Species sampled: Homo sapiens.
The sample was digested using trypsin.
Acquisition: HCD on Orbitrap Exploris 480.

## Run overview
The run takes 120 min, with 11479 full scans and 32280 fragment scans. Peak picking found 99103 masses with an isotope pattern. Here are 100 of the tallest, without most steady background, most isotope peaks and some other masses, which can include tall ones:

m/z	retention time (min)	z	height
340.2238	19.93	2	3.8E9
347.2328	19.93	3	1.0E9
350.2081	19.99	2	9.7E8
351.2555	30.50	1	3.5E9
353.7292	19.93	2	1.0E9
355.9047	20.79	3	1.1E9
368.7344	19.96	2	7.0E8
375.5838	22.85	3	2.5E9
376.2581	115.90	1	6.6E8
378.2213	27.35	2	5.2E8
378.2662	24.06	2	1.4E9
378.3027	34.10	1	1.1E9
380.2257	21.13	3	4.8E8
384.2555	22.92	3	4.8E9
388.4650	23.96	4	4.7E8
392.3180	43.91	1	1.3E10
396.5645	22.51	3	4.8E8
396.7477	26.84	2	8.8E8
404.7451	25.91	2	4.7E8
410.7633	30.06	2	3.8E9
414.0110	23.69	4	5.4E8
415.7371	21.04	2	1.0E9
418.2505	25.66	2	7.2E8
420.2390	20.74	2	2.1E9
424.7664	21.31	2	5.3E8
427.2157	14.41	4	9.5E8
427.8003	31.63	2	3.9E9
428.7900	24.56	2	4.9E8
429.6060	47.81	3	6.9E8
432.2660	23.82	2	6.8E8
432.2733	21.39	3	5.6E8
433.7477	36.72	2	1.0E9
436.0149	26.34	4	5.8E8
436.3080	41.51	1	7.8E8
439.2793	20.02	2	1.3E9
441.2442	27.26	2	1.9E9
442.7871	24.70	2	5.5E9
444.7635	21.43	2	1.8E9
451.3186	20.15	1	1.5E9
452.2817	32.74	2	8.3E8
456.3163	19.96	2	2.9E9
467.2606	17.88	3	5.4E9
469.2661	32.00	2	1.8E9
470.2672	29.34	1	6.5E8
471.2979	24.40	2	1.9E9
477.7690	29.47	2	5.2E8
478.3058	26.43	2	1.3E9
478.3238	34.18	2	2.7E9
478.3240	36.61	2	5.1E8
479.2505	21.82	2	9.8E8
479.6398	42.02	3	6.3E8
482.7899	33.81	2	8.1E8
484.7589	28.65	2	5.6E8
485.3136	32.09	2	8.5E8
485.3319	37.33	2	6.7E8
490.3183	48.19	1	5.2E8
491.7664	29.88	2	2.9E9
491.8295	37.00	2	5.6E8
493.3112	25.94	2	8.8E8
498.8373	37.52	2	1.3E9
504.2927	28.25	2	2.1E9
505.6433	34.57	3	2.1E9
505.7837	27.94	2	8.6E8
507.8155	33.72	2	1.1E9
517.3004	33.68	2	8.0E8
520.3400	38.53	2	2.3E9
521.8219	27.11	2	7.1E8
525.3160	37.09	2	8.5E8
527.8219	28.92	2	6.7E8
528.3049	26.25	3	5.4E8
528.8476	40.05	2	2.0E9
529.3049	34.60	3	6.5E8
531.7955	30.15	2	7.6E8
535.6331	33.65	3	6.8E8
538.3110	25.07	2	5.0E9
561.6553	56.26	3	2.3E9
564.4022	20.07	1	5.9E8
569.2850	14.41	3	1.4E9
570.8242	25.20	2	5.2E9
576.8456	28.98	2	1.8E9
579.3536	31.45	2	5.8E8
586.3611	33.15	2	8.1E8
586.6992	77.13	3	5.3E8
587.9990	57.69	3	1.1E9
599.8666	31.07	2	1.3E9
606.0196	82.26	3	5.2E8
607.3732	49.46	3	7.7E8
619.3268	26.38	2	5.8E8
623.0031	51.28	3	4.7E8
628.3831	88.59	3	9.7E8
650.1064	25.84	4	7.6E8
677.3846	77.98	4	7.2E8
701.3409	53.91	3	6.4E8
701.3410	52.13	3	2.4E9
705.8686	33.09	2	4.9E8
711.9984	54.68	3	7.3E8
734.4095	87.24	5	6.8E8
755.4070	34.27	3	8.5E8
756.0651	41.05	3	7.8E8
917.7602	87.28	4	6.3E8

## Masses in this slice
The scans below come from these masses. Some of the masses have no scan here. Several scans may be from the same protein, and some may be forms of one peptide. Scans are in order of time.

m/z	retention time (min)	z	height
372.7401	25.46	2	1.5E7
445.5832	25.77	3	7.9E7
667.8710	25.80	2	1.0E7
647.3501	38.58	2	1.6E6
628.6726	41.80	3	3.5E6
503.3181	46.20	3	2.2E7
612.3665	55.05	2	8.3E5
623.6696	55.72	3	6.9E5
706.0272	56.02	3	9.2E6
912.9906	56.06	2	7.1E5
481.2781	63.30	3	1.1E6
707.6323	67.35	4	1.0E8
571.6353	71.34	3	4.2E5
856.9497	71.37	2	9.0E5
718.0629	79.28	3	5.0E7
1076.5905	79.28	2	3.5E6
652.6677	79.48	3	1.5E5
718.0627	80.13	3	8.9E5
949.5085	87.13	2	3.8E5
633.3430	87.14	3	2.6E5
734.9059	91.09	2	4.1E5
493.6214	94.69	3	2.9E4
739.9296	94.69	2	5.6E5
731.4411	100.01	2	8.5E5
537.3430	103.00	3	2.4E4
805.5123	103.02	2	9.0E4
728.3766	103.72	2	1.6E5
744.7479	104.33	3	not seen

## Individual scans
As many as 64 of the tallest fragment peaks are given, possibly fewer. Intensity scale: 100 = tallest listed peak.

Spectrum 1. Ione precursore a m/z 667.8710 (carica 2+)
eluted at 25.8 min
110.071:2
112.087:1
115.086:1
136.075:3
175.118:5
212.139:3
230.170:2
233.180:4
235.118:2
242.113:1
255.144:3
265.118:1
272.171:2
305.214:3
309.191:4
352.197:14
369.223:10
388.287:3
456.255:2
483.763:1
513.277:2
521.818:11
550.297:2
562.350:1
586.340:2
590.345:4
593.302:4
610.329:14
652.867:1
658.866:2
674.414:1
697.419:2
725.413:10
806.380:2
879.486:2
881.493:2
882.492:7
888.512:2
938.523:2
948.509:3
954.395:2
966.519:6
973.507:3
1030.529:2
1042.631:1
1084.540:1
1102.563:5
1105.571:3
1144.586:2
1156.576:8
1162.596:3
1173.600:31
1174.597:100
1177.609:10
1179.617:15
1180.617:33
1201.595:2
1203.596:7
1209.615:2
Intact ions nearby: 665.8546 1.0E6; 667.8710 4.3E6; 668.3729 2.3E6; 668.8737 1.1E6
Peak identities: 112.09 (immonium R-NH3); 136.08 (immonium Y); 175.12 (y1); 242.11 (int. PGS); 255.14 (y2-NH3); 265.12 (a2); 272.17 (y2); 305.21 (cleaved tag); 352.20 (y3-NH3); 369.22 (y3); 456.26 (y4); 483.76 (b6 2+); 513.28 (y5); 521.82 (y7 2+); 586.34 (y8 2+); 593.30 (y6-NH3); 610.33 (y6); 658.87 (precursor-H2O 2+); 674.41 (int. K[+304.2071]PGS); 697.42 (a3); 725.41 (b3); 879.49 (b5); 938.52 (a6); 948.51 (b6-H2O); 966.52 (b6); 1042.63 (y7)
Peptide call: YEK[+304.2071]PGSPPR
Confidence in the match: very strong, 99%

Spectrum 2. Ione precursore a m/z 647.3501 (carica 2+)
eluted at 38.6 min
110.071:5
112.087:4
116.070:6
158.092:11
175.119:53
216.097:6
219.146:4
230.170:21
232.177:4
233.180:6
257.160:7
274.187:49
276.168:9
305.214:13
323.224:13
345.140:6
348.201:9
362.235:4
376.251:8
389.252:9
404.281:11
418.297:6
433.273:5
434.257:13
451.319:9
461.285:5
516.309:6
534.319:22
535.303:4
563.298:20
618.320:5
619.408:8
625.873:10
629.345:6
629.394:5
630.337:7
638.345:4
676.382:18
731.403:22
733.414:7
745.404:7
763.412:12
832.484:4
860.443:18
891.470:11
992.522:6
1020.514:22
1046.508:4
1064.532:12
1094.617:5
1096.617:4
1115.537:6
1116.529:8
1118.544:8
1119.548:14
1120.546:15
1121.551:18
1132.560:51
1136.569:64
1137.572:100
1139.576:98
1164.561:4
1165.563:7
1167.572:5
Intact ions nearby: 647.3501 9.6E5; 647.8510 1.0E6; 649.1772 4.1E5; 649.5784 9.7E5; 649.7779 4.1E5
Peak identities: 112.09 (immonium R-NH3); 158.09 (y1-NH3); 175.12 (y1); 257.16 (y2-NH3); 274.19 (y2); 305.21 (cleaved tag); 345.14 (int. SQE); 434.26 (b1); 535.30 (a2); 563.30 (b2); 618.32 (y5); 638.35 (precursor-H2O 2+); 676.38 (b3); 731.40 (y6); 745.40 (b4-H2O); 763.41 (b4); 860.44 (y7); 891.47 (b5); 992.52 (a6); 1020.51 (b6)
Peptide call: [+304.2071]-EEISQEVR
Confidence in the match: very strong, 99%

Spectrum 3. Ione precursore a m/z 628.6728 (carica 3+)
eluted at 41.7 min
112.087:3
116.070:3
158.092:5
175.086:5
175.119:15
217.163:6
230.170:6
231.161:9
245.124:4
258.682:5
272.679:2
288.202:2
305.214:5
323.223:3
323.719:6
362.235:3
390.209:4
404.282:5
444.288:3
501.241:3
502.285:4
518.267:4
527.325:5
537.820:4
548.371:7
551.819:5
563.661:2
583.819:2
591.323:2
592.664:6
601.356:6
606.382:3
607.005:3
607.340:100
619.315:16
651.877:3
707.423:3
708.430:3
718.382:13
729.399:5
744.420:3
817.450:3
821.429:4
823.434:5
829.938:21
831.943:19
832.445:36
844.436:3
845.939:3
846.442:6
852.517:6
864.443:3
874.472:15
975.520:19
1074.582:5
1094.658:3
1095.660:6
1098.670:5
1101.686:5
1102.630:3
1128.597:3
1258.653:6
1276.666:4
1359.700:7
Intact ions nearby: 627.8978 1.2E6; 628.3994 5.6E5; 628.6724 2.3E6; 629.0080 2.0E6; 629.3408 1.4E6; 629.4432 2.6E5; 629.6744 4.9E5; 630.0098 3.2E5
Peak identities: 112.09 (immonium R-NH3); 158.09 (y1-NH3); 175.12 (y1); 231.16 (b1 2+); 245.12 (y2-NH3); 305.21 (cleaved tag); 390.21 (y4); 501.24 (y5-NH3); 518.27 (y5); 583.82 (b7 2+); 591.32 (b2-NH3); 607.34 (precursor-CH4SO 3+); 619.32 (y6); 718.38 (y7); 817.45 (y8); 846.44 (b13-H2O 2+); 874.47 (y9); 975.52 (y10); 1074.58 (y11); 1102.63 (b7-CH4SO); 1258.65 (y12-H2O); 1276.67 (y12); 1359.70 (y13-CH4SO)
Peptide call: [+304.2071]-RM[+15.9949]W[+15.9949]VTGVVTQGASR
Confidence in the match: strong, 90%

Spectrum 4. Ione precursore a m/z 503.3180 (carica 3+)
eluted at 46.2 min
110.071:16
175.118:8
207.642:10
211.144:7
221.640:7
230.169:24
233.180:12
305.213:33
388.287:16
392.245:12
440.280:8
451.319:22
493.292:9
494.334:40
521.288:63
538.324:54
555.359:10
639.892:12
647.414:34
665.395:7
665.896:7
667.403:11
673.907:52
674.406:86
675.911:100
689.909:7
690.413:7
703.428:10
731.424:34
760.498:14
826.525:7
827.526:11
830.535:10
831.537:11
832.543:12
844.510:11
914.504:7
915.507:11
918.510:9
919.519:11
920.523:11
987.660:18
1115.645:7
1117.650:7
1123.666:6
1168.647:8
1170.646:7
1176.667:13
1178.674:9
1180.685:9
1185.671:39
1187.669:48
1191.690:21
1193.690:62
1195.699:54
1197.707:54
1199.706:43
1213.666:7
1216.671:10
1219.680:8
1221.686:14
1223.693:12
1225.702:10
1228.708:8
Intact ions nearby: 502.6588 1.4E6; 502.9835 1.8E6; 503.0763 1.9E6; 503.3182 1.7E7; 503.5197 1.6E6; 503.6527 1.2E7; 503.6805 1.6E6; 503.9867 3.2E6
Peak identities: 305.21 (cleaved tag); 392.25 (b1); 451.32 (y1); 493.29 (a2); 494.33 (y6 2+); 521.29 (b2); 647.41 (y3-NH3); 703.43 (a4); 731.42 (b4); 760.50 (y4-NH3); 844.51 (b5); 987.66 (y6)
Peptide call: [+304.2071]-SEPLIGRK[+304.2071]
Confidence in the match: very strong, 99%

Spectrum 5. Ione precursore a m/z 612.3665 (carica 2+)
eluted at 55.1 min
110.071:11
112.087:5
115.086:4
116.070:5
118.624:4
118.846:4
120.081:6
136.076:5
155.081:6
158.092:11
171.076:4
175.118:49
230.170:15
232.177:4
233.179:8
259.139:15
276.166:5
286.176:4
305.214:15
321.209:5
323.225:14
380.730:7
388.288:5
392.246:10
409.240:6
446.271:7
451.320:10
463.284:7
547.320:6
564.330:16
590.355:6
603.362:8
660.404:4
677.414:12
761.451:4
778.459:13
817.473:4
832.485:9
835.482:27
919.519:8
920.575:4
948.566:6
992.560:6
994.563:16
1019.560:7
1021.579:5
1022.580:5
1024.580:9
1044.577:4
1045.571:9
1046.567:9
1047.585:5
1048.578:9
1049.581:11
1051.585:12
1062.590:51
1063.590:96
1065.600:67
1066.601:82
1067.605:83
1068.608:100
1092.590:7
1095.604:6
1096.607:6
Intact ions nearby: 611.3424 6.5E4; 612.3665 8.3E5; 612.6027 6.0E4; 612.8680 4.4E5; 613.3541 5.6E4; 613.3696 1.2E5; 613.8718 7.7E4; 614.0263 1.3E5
Peak identities: 112.09 (immonium R-NH3); 158.09 (y1-NH3); 175.12 (y1); 259.14 (y2-NH3); 276.17 (y2); 286.18 (int. ATL); 305.21 (cleaved tag); 392.25 (b1); 446.27 (y4); 463.28 (b2); 547.32 (y5); 564.33 (b3); 603.36 (precursor-H2O 2+); 660.40 (y6); 677.41 (b4); 761.45 (y7); 778.46 (b5); 817.47 (b6-H2O); 832.49 (y8); 835.48 (b6); 920.58 (a7); 948.57 (b7)
Peptide call: [+304.2071]-SATLTGLTR
Confidence in the match: very strong, 99%

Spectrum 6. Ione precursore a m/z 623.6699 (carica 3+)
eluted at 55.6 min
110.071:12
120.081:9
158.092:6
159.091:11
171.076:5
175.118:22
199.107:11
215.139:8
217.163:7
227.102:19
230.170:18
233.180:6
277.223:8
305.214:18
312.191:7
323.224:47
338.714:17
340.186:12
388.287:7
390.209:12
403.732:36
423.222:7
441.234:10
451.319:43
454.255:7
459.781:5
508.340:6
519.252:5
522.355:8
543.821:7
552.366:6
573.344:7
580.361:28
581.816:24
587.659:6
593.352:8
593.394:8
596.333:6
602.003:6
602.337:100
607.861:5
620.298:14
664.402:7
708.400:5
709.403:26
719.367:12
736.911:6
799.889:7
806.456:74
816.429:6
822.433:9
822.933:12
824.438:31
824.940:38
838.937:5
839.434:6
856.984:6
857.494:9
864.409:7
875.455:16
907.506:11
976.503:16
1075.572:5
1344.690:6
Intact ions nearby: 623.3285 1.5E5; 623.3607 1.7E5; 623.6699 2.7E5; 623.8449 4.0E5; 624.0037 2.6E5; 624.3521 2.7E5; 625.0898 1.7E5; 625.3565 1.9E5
Peak identities: 158.09 (y1-NH3); 159.09 (immonium W); 175.12 (y1); 305.21 (cleaved tag); 390.21 (y4); 519.25 (y5); 602.34 (precursor-CH4SO 3+); 620.30 (y6); 719.37 (y7); 838.94 (b13-H2O 2+); 839.43 (b13-NH3 2+); 875.46 (y9); 976.50 (y10); 1075.57 (y11); 1344.69 (y13-CH4SO)
Peptide call: [+304.2071]-RM[+15.9949]WVTGVVTQ[+0.9840]GASR
Confidence in the match: moderate, 75%
Competing matches: [+304.2071]-RMW[+15.9949]VTGVVTQ[+0.9840]GASR - very weak, 20%
The peaks do not settle the modification site.

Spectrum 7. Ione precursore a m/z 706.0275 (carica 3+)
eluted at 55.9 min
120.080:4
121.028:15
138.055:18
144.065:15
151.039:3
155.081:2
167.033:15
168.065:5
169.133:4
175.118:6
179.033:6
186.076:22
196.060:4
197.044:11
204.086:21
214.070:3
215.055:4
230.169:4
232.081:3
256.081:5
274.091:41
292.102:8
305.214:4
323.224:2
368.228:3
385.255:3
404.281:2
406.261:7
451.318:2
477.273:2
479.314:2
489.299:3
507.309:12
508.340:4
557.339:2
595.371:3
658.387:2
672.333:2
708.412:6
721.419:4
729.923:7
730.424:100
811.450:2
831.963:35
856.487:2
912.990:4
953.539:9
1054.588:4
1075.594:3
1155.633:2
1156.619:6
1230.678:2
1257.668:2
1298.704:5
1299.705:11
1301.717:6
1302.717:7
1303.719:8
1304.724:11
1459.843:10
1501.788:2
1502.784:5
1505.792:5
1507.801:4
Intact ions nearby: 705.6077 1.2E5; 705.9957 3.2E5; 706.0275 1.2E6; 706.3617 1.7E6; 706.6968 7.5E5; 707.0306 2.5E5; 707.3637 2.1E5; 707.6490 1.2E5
Peak identities: 138.06 (oxonium HexNAc fragment); 144.07 (oxonium HexNAc fragment); 168.07 (oxonium HexNAc-2H2O); 175.12 (y1); 186.08 (oxonium HexNAc-H2O); 204.09 (oxonium HexNAc); 274.09 (oxonium NeuAc-H2O); 292.10 (oxonium NeuAc); 305.21 (cleaved tag); 368.23 (y3-NH3); 385.26 (y3); 406.26 (b1); 477.27 (y9 2+); 479.31 (a2); 489.30 (b2-H2O); 507.31 (b2); 557.34 (y5); 658.39 (y6); 730.42 (Y0 2+); 831.96 (Y1 2+); 856.49 (y8); 953.54 (y9); 1054.59 (y10); 1075.59 (b8); 1459.84 (Y0)
Peptide call: [+304.2071]-TTPPTTATPIR and O-linked sugar of composition HexNAc1Hex1NeuAc1 (+656.228 Da), position not fixed by the fragments
Confidence in the match: strong, 90%

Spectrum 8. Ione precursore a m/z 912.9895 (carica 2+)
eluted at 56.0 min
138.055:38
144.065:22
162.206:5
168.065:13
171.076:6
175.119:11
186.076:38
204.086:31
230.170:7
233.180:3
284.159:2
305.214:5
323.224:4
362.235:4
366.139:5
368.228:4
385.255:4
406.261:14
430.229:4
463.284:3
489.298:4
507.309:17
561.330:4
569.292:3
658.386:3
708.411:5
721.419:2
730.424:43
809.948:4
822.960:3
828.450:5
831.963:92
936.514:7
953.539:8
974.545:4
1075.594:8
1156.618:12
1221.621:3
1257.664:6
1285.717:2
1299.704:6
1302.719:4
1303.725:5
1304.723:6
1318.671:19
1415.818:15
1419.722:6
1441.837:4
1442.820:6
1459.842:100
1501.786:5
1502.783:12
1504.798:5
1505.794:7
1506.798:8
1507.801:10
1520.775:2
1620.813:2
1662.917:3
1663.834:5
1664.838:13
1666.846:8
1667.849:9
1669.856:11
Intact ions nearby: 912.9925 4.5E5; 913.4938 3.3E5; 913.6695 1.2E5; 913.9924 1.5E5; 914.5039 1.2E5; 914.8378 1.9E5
Peak identities: 138.06 (oxonium HexNAc fragment); 144.07 (oxonium HexNAc fragment); 168.07 (oxonium HexNAc-2H2O); 175.12 (y1); 186.08 (oxonium HexNAc-H2O); 204.09 (oxonium HexNAc); 305.21 (cleaved tag); 366.14 (oxonium HexHexNAc); 368.23 (y3-NH3); 385.26 (y3); 406.26 (b1); 489.30 (b2-H2O); 507.31 (b2); 569.29 (int. PPTTAT); 658.39 (y6); 730.42 (Y0 2+); 831.96 (Y1 2+); 936.51 (y9-NH3); 953.54 (y9); 974.55 (b7); 1075.59 (b8); 1285.72 (b10); 1459.84 (Y0); 1662.92 (Y1)
Peptide call: [+304.2071]-TTPPTTATPIR plus O-linked sugar of composition HexNAc1Hex1 (+365.132 Da), site not determined
Confidence in the match: strong, 90%

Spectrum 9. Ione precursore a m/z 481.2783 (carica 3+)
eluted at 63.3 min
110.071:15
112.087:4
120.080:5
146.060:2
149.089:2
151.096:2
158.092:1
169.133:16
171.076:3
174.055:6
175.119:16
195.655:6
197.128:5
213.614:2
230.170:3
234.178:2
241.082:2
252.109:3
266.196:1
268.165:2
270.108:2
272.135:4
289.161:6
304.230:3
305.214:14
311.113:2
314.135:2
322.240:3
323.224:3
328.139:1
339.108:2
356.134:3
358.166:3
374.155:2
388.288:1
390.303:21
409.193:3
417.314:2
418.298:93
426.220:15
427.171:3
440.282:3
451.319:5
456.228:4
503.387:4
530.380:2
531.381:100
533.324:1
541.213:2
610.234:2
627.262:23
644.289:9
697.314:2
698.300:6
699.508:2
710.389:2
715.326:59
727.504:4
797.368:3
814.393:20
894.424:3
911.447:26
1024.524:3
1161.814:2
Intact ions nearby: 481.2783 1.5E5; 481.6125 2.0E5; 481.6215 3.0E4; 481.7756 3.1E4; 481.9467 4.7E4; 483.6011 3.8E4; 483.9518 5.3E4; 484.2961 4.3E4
Peak identities: 110.07 (immonium H); 112.09 (immonium R-NH3); 158.09 (y1-NH3); 169.13 (int. PV-CO); 175.12 (y1); 197.13 (int. PV); 213.61 (y3 2+); 252.11 (int. HN); 268.17 (int. PVA); 272.14 (y2-NH3); 289.16 (y2); 305.21 (cleaved tag); 314.14 (y4-NH3 2+); 328.14 (int. W[+31.9898]H-CO); 356.13 (int. W[+31.9898]H); 358.17 (y5 2+); 390.30 (a1); 409.19 (y3-NH3); 418.30 (b1); 426.22 (y3); 427.17 (int. AW[+31.9898]H); 456.23 (y7 2+); 503.39 (a2); 531.38 (b2); 541.21 (int. AW[+31.9898]HN); 627.26 (y4-NH3); 644.29 (y4); 698.30 (y5-NH3); 699.51 (a4); 715.33 (y5); 727.50 (b4); 797.37 (y6-NH3); 814.39 (y6); 894.42 (y7-NH3); 911.45 (y7); 1024.52 (y8)
Peptide call: [+304.2071]-ILPVAW[+31.9898]HNR
Confidence in the match: strong, 90%

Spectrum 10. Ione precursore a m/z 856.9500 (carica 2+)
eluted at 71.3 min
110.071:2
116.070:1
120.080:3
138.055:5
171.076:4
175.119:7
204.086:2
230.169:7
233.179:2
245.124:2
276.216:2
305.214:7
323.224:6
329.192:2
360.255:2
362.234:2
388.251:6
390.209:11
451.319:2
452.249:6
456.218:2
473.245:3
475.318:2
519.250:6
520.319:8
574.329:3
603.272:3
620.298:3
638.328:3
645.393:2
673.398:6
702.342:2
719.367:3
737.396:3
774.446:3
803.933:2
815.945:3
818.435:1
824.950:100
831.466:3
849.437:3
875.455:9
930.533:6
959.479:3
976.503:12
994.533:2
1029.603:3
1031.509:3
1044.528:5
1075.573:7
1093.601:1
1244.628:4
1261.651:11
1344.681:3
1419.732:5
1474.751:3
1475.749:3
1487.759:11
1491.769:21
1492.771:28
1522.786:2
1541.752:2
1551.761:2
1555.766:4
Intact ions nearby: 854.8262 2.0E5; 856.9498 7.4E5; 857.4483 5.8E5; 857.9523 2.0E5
Peak identities: 175.12 (y1); 245.12 (y2-NH3); 305.21 (cleaved tag); 390.21 (y4); 452.25 (b1); 519.25 (y5); 574.33 (b2-CH4SO); 603.27 (y6-NH3); 620.30 (y6); 638.33 (b2); 673.40 (b3-CH4SO); 702.34 (y7-NH3); 719.37 (y7); 737.40 (b3); 774.45 (b4-CH4SO); 818.44 (y8); 824.95 (precursor-CH4SO 2+); 831.47 (b5-CH4SO); 875.46 (y9); 930.53 (b6-CH4SO); 959.48 (y10-NH3); 976.50 (y10); 994.53 (b6); 1029.60 (b7-CH4SO); 1075.57 (y11); 1093.60 (b7); 1244.63 (y12-NH3); 1261.65 (y12)
Peptide call: [+304.2071]-M[+15.9949]WVTGVVTQ[+0.9840]GASR
Confidence in the match: very strong, 99%

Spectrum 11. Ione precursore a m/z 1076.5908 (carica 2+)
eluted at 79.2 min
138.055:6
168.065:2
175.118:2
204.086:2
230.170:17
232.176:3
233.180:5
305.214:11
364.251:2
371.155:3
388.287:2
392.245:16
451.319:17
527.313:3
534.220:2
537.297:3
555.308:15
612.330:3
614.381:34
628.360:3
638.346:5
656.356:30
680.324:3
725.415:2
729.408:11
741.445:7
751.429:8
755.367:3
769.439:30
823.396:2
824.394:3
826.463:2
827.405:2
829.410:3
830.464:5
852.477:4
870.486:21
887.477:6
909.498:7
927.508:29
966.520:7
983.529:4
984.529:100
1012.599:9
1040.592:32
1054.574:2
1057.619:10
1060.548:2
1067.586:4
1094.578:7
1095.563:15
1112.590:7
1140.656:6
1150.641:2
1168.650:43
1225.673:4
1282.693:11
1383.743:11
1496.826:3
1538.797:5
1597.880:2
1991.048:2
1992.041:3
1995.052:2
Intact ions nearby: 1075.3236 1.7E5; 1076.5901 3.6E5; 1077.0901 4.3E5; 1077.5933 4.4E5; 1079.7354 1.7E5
Peak identities: 305.21 (cleaved tag); 364.25 (a1); 371.16 (int. PGTD); 392.25 (b1); 451.32 (y1); 527.31 (a2); 534.22 (int. PGTDY); 537.30 (b2-H2O); 555.31 (b2); 614.38 (y2); 628.36 (a3); 638.35 (b3-H2O); 656.36 (b3); 729.41 (y3); 741.45 (a4); 751.43 (b4-H2O); 769.44 (b4); 830.46 (y4); 852.48 (b5-H2O); 870.49 (b5); 887.48 (y5); 909.50 (b6-H2O); 927.51 (b6); 966.52 (y6-H2O); 984.53 (y6); 1012.60 (a7); 1040.59 (b7); 1067.59 (precursor-H2O 2+); 1094.58 (y7-H2O); 1095.56 (y7-NH3); 1112.59 (y7); 1140.66 (a8); 1150.64 (b8-H2O); 1168.65 (b8); 1225.67 (y8); 1282.69 (y9); 1383.74 (y10); 1496.83 (y11); 1538.80 (b12); 1597.88 (y12)
Peptide call: [+304.2071]-SYTITGLQPGTDYK[+304.2071]
Confidence in the match: very strong, 99%

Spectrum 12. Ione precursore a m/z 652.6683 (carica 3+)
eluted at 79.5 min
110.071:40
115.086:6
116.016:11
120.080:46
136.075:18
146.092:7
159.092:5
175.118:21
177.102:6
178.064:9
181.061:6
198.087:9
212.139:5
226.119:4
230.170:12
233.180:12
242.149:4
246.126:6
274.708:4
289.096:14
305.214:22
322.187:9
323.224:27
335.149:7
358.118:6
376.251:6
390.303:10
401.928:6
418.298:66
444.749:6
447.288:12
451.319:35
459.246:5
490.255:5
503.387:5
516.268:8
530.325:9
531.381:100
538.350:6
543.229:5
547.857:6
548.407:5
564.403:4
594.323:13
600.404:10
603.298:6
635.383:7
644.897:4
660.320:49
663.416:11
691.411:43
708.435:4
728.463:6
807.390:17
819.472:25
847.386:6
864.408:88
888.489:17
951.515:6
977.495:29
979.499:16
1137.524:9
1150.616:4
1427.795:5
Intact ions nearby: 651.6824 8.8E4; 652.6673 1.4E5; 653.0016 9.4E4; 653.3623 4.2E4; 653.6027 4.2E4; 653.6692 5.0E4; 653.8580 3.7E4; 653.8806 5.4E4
Peak identities: 110.07 (immonium H); 120.08 (immonium F); 175.12 (y1); 289.10 (int. C[+57.0215]Q); 305.21 (cleaved tag); 322.19 (y2); 390.30 (a1); 418.30 (b1); 459.25 (y3); 503.39 (a2); 516.27 (y4); 531.38 (b2); 603.30 (y5); 660.32 (y6); 663.42 (a3); 691.41 (b3); 807.39 (y7); 819.47 (b4); 847.39 (y8-NH3); 864.41 (y8); 977.50 (y9); 979.50 (b5); 1137.52 (y10)
Peptide call: [+304.2071]-LLC[+57.0215]QC[+57.0215]LGFGSGHFR
Confidence in the match: very strong, 99%

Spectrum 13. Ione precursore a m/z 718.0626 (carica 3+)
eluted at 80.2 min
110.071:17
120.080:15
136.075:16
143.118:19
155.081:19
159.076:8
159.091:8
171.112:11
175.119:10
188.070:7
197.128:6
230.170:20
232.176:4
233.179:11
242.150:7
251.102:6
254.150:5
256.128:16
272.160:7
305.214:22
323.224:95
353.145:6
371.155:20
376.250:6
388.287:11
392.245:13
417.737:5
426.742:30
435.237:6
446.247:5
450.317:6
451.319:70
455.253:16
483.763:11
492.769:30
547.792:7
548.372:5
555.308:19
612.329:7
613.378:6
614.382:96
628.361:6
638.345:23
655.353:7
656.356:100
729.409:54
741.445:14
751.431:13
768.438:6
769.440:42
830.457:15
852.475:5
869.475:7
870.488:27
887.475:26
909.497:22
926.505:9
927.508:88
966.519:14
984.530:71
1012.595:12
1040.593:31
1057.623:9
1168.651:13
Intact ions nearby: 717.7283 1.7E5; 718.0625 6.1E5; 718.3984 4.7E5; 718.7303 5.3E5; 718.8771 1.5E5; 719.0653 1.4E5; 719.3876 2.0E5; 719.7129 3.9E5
The same neutral mass as scan 11, in a different charge state. The peaks in common include scan 11's b7, b8, y1, y2, y3, y4, y5 and y6.
Peak identities: 136.08 (immonium Y); 143.12 (int. GL-CO); 155.08 (int. PG); 159.08 (int. TG); 171.11 (int. GL); 242.15 (int. LQ); 254.15 (int. ITG-H2O); 256.13 (int. PGT); 272.16 (int. ITG); 305.21 (cleaved tag); 371.16 (int. PGTD); 392.25 (b1); 435.24 (y5-H2O 2+); 451.32 (y1); 483.76 (y6-H2O 2+); 492.77 (y6 2+); 547.79 (y7-H2O 2+); 555.31 (b2); 614.38 (y2); 628.36 (a3); 638.35 (b3-H2O); 656.36 (b3); 729.41 (y3); 741.45 (a4); 751.43 (b4-H2O); 769.44 (b4); 830.46 (y4); 852.48 (b5-H2O); 869.48 (y5-H2O); 870.49 (b5); 887.48 (y5); 909.50 (b6-H2O); 927.51 (b6); 966.52 (y6-H2O); 984.53 (y6); 1012.60 (a7); 1040.59 (b7); 1168.65 (b8)
Peptide call: [+304.2071]-SYTITGLQPGTDYK[+304.2071]
Confidence in the match: very strong, 99%

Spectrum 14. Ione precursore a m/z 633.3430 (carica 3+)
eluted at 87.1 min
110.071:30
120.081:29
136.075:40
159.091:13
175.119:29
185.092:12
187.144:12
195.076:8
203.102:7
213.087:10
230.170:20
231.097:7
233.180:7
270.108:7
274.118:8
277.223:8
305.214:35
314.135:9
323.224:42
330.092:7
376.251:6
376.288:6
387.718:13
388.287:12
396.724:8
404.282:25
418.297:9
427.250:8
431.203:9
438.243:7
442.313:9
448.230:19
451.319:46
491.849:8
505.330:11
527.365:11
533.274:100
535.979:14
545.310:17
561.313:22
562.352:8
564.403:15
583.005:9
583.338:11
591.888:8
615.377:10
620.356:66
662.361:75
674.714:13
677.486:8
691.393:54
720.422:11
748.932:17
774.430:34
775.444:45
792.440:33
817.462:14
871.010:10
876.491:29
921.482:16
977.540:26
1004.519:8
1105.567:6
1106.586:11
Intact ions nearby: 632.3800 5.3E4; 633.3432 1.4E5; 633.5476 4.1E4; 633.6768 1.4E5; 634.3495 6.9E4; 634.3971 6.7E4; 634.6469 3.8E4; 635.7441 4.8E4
Peak identities: 159.09 (immonium W); 175.12 (y1); 185.09 (int. TT-H2O); 203.10 (int. TT); 213.09 (int. TE-H2O); 231.10 (int. TE); 274.12 (int. SW); 305.21 (cleaved tag); 376.29 (a1); 404.28 (b1); 431.20 (y3-NH3); 448.23 (y3); 505.33 (b2); 561.31 (y4); 620.36 (b3); 662.36 (y5); 691.39 (b4); 774.43 (b5-H2O); 775.44 (y6); 792.44 (b5); 876.49 (y7); 921.48 (b6); 977.54 (y8); 1004.52 (b7-H2O); 1105.57 (b8-H2O); 1106.59 (y9)
Peptide call: [+304.2071]-VTDATETTITISWR
Confidence in the match: very strong, 99%

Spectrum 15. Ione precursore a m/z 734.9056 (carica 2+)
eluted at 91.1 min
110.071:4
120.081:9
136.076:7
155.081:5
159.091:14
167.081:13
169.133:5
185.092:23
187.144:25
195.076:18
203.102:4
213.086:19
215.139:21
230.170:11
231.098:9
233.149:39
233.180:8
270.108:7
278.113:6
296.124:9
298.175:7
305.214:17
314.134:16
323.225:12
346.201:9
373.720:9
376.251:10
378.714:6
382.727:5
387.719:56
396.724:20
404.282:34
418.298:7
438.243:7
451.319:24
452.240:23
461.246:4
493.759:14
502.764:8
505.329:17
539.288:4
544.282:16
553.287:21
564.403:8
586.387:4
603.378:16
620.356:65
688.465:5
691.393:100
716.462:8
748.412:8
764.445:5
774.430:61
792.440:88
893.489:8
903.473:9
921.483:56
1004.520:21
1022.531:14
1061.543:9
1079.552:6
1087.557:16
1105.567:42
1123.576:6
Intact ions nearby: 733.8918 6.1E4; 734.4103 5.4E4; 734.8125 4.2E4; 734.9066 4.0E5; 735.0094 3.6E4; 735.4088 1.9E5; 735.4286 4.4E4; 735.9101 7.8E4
Compared with scan 14, this peptide measures about 429.21 Da lighter. Recurring here: that scan's b1, b2, b3, b4, b5 and b6. Shifted by that mass: that scan's y5 to 233.15 (y2 here).
Peak identities: 185.09 (int. TT-H2O); 203.10 (int. TT); 213.09 (int. TE-H2O); 215.14 (y2-H2O); 231.10 (int. TE); 233.15 (y2); 305.21 (cleaved tag); 404.28 (b1); 505.33 (b2); 620.36 (b3); 691.39 (b4); 764.45 (a5); 774.43 (b5-H2O); 792.44 (b5); 893.49 (a6); 903.47 (b6-H2O); 921.48 (b6); 1004.52 (b7-H2O); 1022.53 (b7); 1105.57 (b8-H2O); 1123.58 (b8)
Peptide call: [+304.2071]-VTDATETTITI
Confidence in the match: very strong, 99%

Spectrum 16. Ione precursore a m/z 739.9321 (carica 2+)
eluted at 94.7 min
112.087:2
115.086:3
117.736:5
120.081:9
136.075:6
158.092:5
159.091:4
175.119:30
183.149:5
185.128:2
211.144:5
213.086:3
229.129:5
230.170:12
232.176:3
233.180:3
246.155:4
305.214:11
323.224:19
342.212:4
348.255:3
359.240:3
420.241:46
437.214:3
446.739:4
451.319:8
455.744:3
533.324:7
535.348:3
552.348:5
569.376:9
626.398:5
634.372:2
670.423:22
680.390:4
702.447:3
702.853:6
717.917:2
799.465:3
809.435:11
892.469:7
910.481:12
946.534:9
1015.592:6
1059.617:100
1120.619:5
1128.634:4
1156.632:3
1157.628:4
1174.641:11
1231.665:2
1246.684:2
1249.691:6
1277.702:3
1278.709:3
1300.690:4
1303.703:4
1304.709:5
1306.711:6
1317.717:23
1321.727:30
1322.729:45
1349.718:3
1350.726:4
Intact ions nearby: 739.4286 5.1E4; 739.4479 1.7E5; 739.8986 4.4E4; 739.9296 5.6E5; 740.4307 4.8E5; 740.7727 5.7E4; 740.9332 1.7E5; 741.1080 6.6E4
Peak identities: 112.09 (immonium R-NH3); 120.08 (immonium F); 158.09 (y1-NH3); 175.12 (y1); 183.15 (int. PI-CO); 185.13 (int. LA); 211.14 (int. PI); 229.13 (y2-NH3); 246.16 (y2); 305.21 (cleaved tag); 342.21 (y3-NH3); 359.24 (y3); 420.24 (b1); 533.32 (b2); 552.35 (y5-NH3); 569.38 (y5); 670.42 (y6); 680.39 (b3); 799.47 (y7); 809.44 (b4); 892.47 (b5-H2O); 910.48 (b5); 946.53 (y8); 1059.62 (y9); 1120.62 (b7)
Peptide call: [+304.2071]-N[+0.9840]LFETPILAR
Confidence in the match: very strong, 99%

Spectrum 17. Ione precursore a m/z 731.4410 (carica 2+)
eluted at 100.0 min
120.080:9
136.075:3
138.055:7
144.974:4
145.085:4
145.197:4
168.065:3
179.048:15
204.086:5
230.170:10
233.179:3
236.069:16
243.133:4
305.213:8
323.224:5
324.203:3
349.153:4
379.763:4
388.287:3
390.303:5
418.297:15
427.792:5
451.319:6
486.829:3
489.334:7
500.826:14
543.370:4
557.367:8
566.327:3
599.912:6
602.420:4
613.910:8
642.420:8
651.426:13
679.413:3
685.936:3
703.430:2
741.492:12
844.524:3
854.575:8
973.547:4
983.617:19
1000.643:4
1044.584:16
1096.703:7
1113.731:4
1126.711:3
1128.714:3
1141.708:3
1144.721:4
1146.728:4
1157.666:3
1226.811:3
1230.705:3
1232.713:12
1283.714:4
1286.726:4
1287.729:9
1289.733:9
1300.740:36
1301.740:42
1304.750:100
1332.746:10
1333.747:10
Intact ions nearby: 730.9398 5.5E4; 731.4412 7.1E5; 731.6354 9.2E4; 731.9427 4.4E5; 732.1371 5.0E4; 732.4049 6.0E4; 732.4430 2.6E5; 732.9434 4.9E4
Peak identities: 179.05 (y1); 236.07 (y2); 305.21 (cleaved tag); 349.15 (y3); 390.30 (a1); 418.30 (b1); 427.79 (b5-NH3 2+); 489.33 (b2); 500.83 (b6 2+); 557.37 (b7 2+); 602.42 (b3); 613.91 (b8 2+); 642.42 (b9 2+); 741.49 (b4-NH3); 854.58 (b5-NH3); 973.55 (y8); 983.62 (b6-NH3); 1000.64 (b6); 1044.58 (y9); 1096.70 (b7-NH3); 1113.73 (b7); 1226.81 (b8)
Peptide call: [+304.2071]-IALRLELLGC[+57.0215]
Confidence in the match: very strong, 99%

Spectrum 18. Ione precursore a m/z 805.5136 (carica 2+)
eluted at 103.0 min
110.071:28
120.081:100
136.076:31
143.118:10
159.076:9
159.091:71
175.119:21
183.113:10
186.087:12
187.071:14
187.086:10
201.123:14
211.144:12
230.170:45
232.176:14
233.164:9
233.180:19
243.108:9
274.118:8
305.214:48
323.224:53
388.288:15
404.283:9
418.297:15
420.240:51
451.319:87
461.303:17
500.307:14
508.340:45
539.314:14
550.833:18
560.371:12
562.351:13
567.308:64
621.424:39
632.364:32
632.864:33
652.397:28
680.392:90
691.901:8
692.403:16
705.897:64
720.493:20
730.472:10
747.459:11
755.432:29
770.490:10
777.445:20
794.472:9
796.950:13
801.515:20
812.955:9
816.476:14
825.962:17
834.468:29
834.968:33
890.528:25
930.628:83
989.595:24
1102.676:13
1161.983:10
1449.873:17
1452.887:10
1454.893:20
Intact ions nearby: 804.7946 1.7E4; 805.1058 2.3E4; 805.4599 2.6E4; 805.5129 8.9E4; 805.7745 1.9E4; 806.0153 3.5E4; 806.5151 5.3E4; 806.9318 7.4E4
Peak identities: 120.08 (immonium F); 211.14 (int. LP); 305.21 (cleaved tag); 420.24 (b1); 451.32 (y1); 508.34 (y2); 539.31 (a2); 567.31 (b2); 621.42 (y3); 652.40 (a3); 680.39 (b3); 720.49 (y4); 777.45 (b4); 890.53 (b5); 930.63 (y6); 989.60 (b6); 1102.68 (b7)
Peptide call: [+304.2071]-DFLPLVLGK[+304.2071]
Confidence in the match: very strong, 99%

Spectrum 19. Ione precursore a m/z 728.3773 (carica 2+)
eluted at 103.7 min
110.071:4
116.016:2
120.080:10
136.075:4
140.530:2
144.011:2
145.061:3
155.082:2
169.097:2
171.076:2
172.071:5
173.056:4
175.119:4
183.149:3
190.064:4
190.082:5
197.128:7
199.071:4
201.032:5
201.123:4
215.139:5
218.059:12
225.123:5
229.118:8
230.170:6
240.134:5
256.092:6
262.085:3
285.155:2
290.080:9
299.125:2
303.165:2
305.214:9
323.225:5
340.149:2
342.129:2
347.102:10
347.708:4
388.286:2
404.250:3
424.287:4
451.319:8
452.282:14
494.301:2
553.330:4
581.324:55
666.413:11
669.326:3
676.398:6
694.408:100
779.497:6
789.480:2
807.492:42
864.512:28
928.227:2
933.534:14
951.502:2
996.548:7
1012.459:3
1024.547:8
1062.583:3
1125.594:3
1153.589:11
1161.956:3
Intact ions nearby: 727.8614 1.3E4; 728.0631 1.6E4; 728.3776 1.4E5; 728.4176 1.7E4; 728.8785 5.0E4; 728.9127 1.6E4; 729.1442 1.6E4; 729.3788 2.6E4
Peak identities: 120.08 (immonium F); 172.07 (y2-H2O); 173.06 (y2-NH3); 190.06 (int. GC[+57.0215]-CO); 190.08 (y2); 218.06 (int. GC[+57.0215]); 262.09 (int. C[+57.0215]E-CO); 285.16 (y3-H2O); 290.08 (int. C[+57.0215]E); 303.17 (y3); 305.21 (cleaved tag); 347.10 (int. GC[+57.0215]E); 424.29 (a1); 452.28 (b1); 553.33 (a2); 581.32 (b2); 666.41 (a3); 676.40 (b3-H2O); 694.41 (b3); 779.50 (a4); 789.48 (b4-H2O); 807.49 (b4); 864.51 (b5); 996.55 (a6); 1024.55 (b6); 1125.59 (a7); 1153.59 (b7)
Peptide call: [+304.2071]-FELLGC[+57.0215]ELNG
Confidence in the match: very strong, 99%

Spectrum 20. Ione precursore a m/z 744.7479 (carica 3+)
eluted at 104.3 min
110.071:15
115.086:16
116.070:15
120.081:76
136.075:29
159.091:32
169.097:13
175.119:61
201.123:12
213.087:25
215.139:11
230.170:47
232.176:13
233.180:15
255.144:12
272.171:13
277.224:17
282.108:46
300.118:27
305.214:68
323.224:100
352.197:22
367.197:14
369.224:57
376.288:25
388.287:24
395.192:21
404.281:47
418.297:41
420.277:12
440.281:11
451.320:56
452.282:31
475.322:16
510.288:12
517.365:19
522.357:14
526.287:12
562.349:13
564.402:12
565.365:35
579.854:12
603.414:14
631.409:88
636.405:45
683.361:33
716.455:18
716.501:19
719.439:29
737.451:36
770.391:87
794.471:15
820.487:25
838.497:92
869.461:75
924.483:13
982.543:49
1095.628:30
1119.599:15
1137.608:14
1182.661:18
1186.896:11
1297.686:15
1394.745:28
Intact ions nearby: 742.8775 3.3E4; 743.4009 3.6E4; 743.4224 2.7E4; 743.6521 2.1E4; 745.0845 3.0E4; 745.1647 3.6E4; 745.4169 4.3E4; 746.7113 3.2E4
Peak identities: 120.08 (immonium F); 159.09 (immonium W); 175.12 (y1); 201.12 (int. SL); 213.09 (int. PN[+0.9840]); 255.14 (y2-NH3); 272.17 (y2); 282.11 (int. PN[+0.9840]S-H2O); 300.12 (int. PN[+0.9840]S); 305.21 (cleaved tag); 352.20 (y3-NH3); 369.22 (y3); 452.28 (b1); 526.29 (int. PN[+0.9840]SLL); 565.37 (b2); 636.41 (b3); 683.36 (y5); 719.44 (b4-H2O); 737.45 (b4); 770.39 (y6); 820.49 (b5-H2O); 838.50 (b5); 869.46 (y7); 982.54 (y8); 1095.63 (y9); 1119.60 (b8-H2O); 1137.61 (b8); 1182.66 (y10); 1297.69 (y11); 1394.75 (y12)
Peptide call: [+304.2071]-FLATTPN[+0.9840]SLLVSWQPPR
Confidence in the match: very strong, 98%

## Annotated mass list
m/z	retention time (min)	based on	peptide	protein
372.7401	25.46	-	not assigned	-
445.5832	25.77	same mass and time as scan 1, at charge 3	YEK[+304.2071]PGSPPR	FN1
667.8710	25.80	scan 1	YEK[+304.2071]PGSPPR	FN1
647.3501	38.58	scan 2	[+304.2071]-EEISQEVR	MFGE8
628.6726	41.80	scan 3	[+304.2071]-RM[+15.9949]W[+15.9949]VTGVVTQGASR	MFGE8
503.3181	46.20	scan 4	[+304.2071]-SEPLIGRK[+304.2071]	FN1
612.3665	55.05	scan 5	[+304.2071]-SATLTGLTR	FN1
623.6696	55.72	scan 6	[+304.2071]-RM[+15.9949]WVTGVVTQ[+0.9840]GASR (site uncertain)	MFGE8
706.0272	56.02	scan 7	[+304.2071]-TTPPTTATPIR plus O-linked sugar of composition HexNAc1Hex1NeuAc1 (+656.228 Da), site not determined	FN1
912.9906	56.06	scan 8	[+304.2071]-TTPPTTATPIR + O-linked sugar of composition HexNAc1Hex1 (+365.132 Da) (site open)	FN1
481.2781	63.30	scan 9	[+304.2071]-ILPVAW[+31.9898]HNR	MFGE8
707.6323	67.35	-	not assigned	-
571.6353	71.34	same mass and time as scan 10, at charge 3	[+304.2071]-M[+15.9949]WVTGVVTQ[+0.9840]GASR	MFGE8
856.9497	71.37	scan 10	[+304.2071]-M[+15.9949]WVTGVVTQ[+0.9840]GASR	MFGE8
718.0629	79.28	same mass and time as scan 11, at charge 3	[+304.2071]-SYTITGLQPGTDYK[+304.2071]	FN1
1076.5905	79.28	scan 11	[+304.2071]-SYTITGLQPGTDYK[+304.2071]	FN1
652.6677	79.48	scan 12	[+304.2071]-LLC[+57.0215]QC[+57.0215]LGFGSGHFR	FN1
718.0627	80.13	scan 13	[+304.2071]-SYTITGLQPGTDYK[+304.2071]	FN1
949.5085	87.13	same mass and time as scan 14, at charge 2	[+304.2071]-VTDATETTITISWR	FN1
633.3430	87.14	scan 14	[+304.2071]-VTDATETTITISWR	FN1
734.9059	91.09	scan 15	[+304.2071]-VTDATETTITI	FN1
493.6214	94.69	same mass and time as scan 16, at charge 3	[+304.2071]-N[+0.9840]LFETPILAR	MFGE8
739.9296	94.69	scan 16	[+304.2071]-N[+0.9840]LFETPILAR	MFGE8
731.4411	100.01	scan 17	[+304.2071]-IALRLELLGC[+57.0215]	MFGE8
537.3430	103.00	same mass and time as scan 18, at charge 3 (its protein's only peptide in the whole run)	[+304.2071]-DFLPLVLGK[+304.2071]	EPX (rests on one peptide)
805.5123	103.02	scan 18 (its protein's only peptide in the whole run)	[+304.2071]-DFLPLVLGK[+304.2071]	EPX (rests on one peptide)
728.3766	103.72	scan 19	[+304.2071]-FELLGC[+57.0215]ELNG	MFGE8
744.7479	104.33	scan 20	[+304.2071]-FLATTPN[+0.9840]SLLVSWQPPR	FN1

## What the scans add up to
- Scans 1, 4, 5, 7, 8, 11, 12, 13, 14, 15 and 20: 9 peptides of Fibronectin (FN1, P02751). These scans cover residues 1913-1926, 1958-1971, 2002-2018, 2028-2036, 2073-2080, 2151-2161, 2247-2255 and 2322-2335 of its 2477 residues.
- Scans 2, 3, 6, 9, 10, 16, 17 and 19: 7 peptides of Lactadherin (MFGE8, Q08431). These scans cover residues 39-46, 135-148, 220-229, 356-365 and 369-387 of its 387 residues.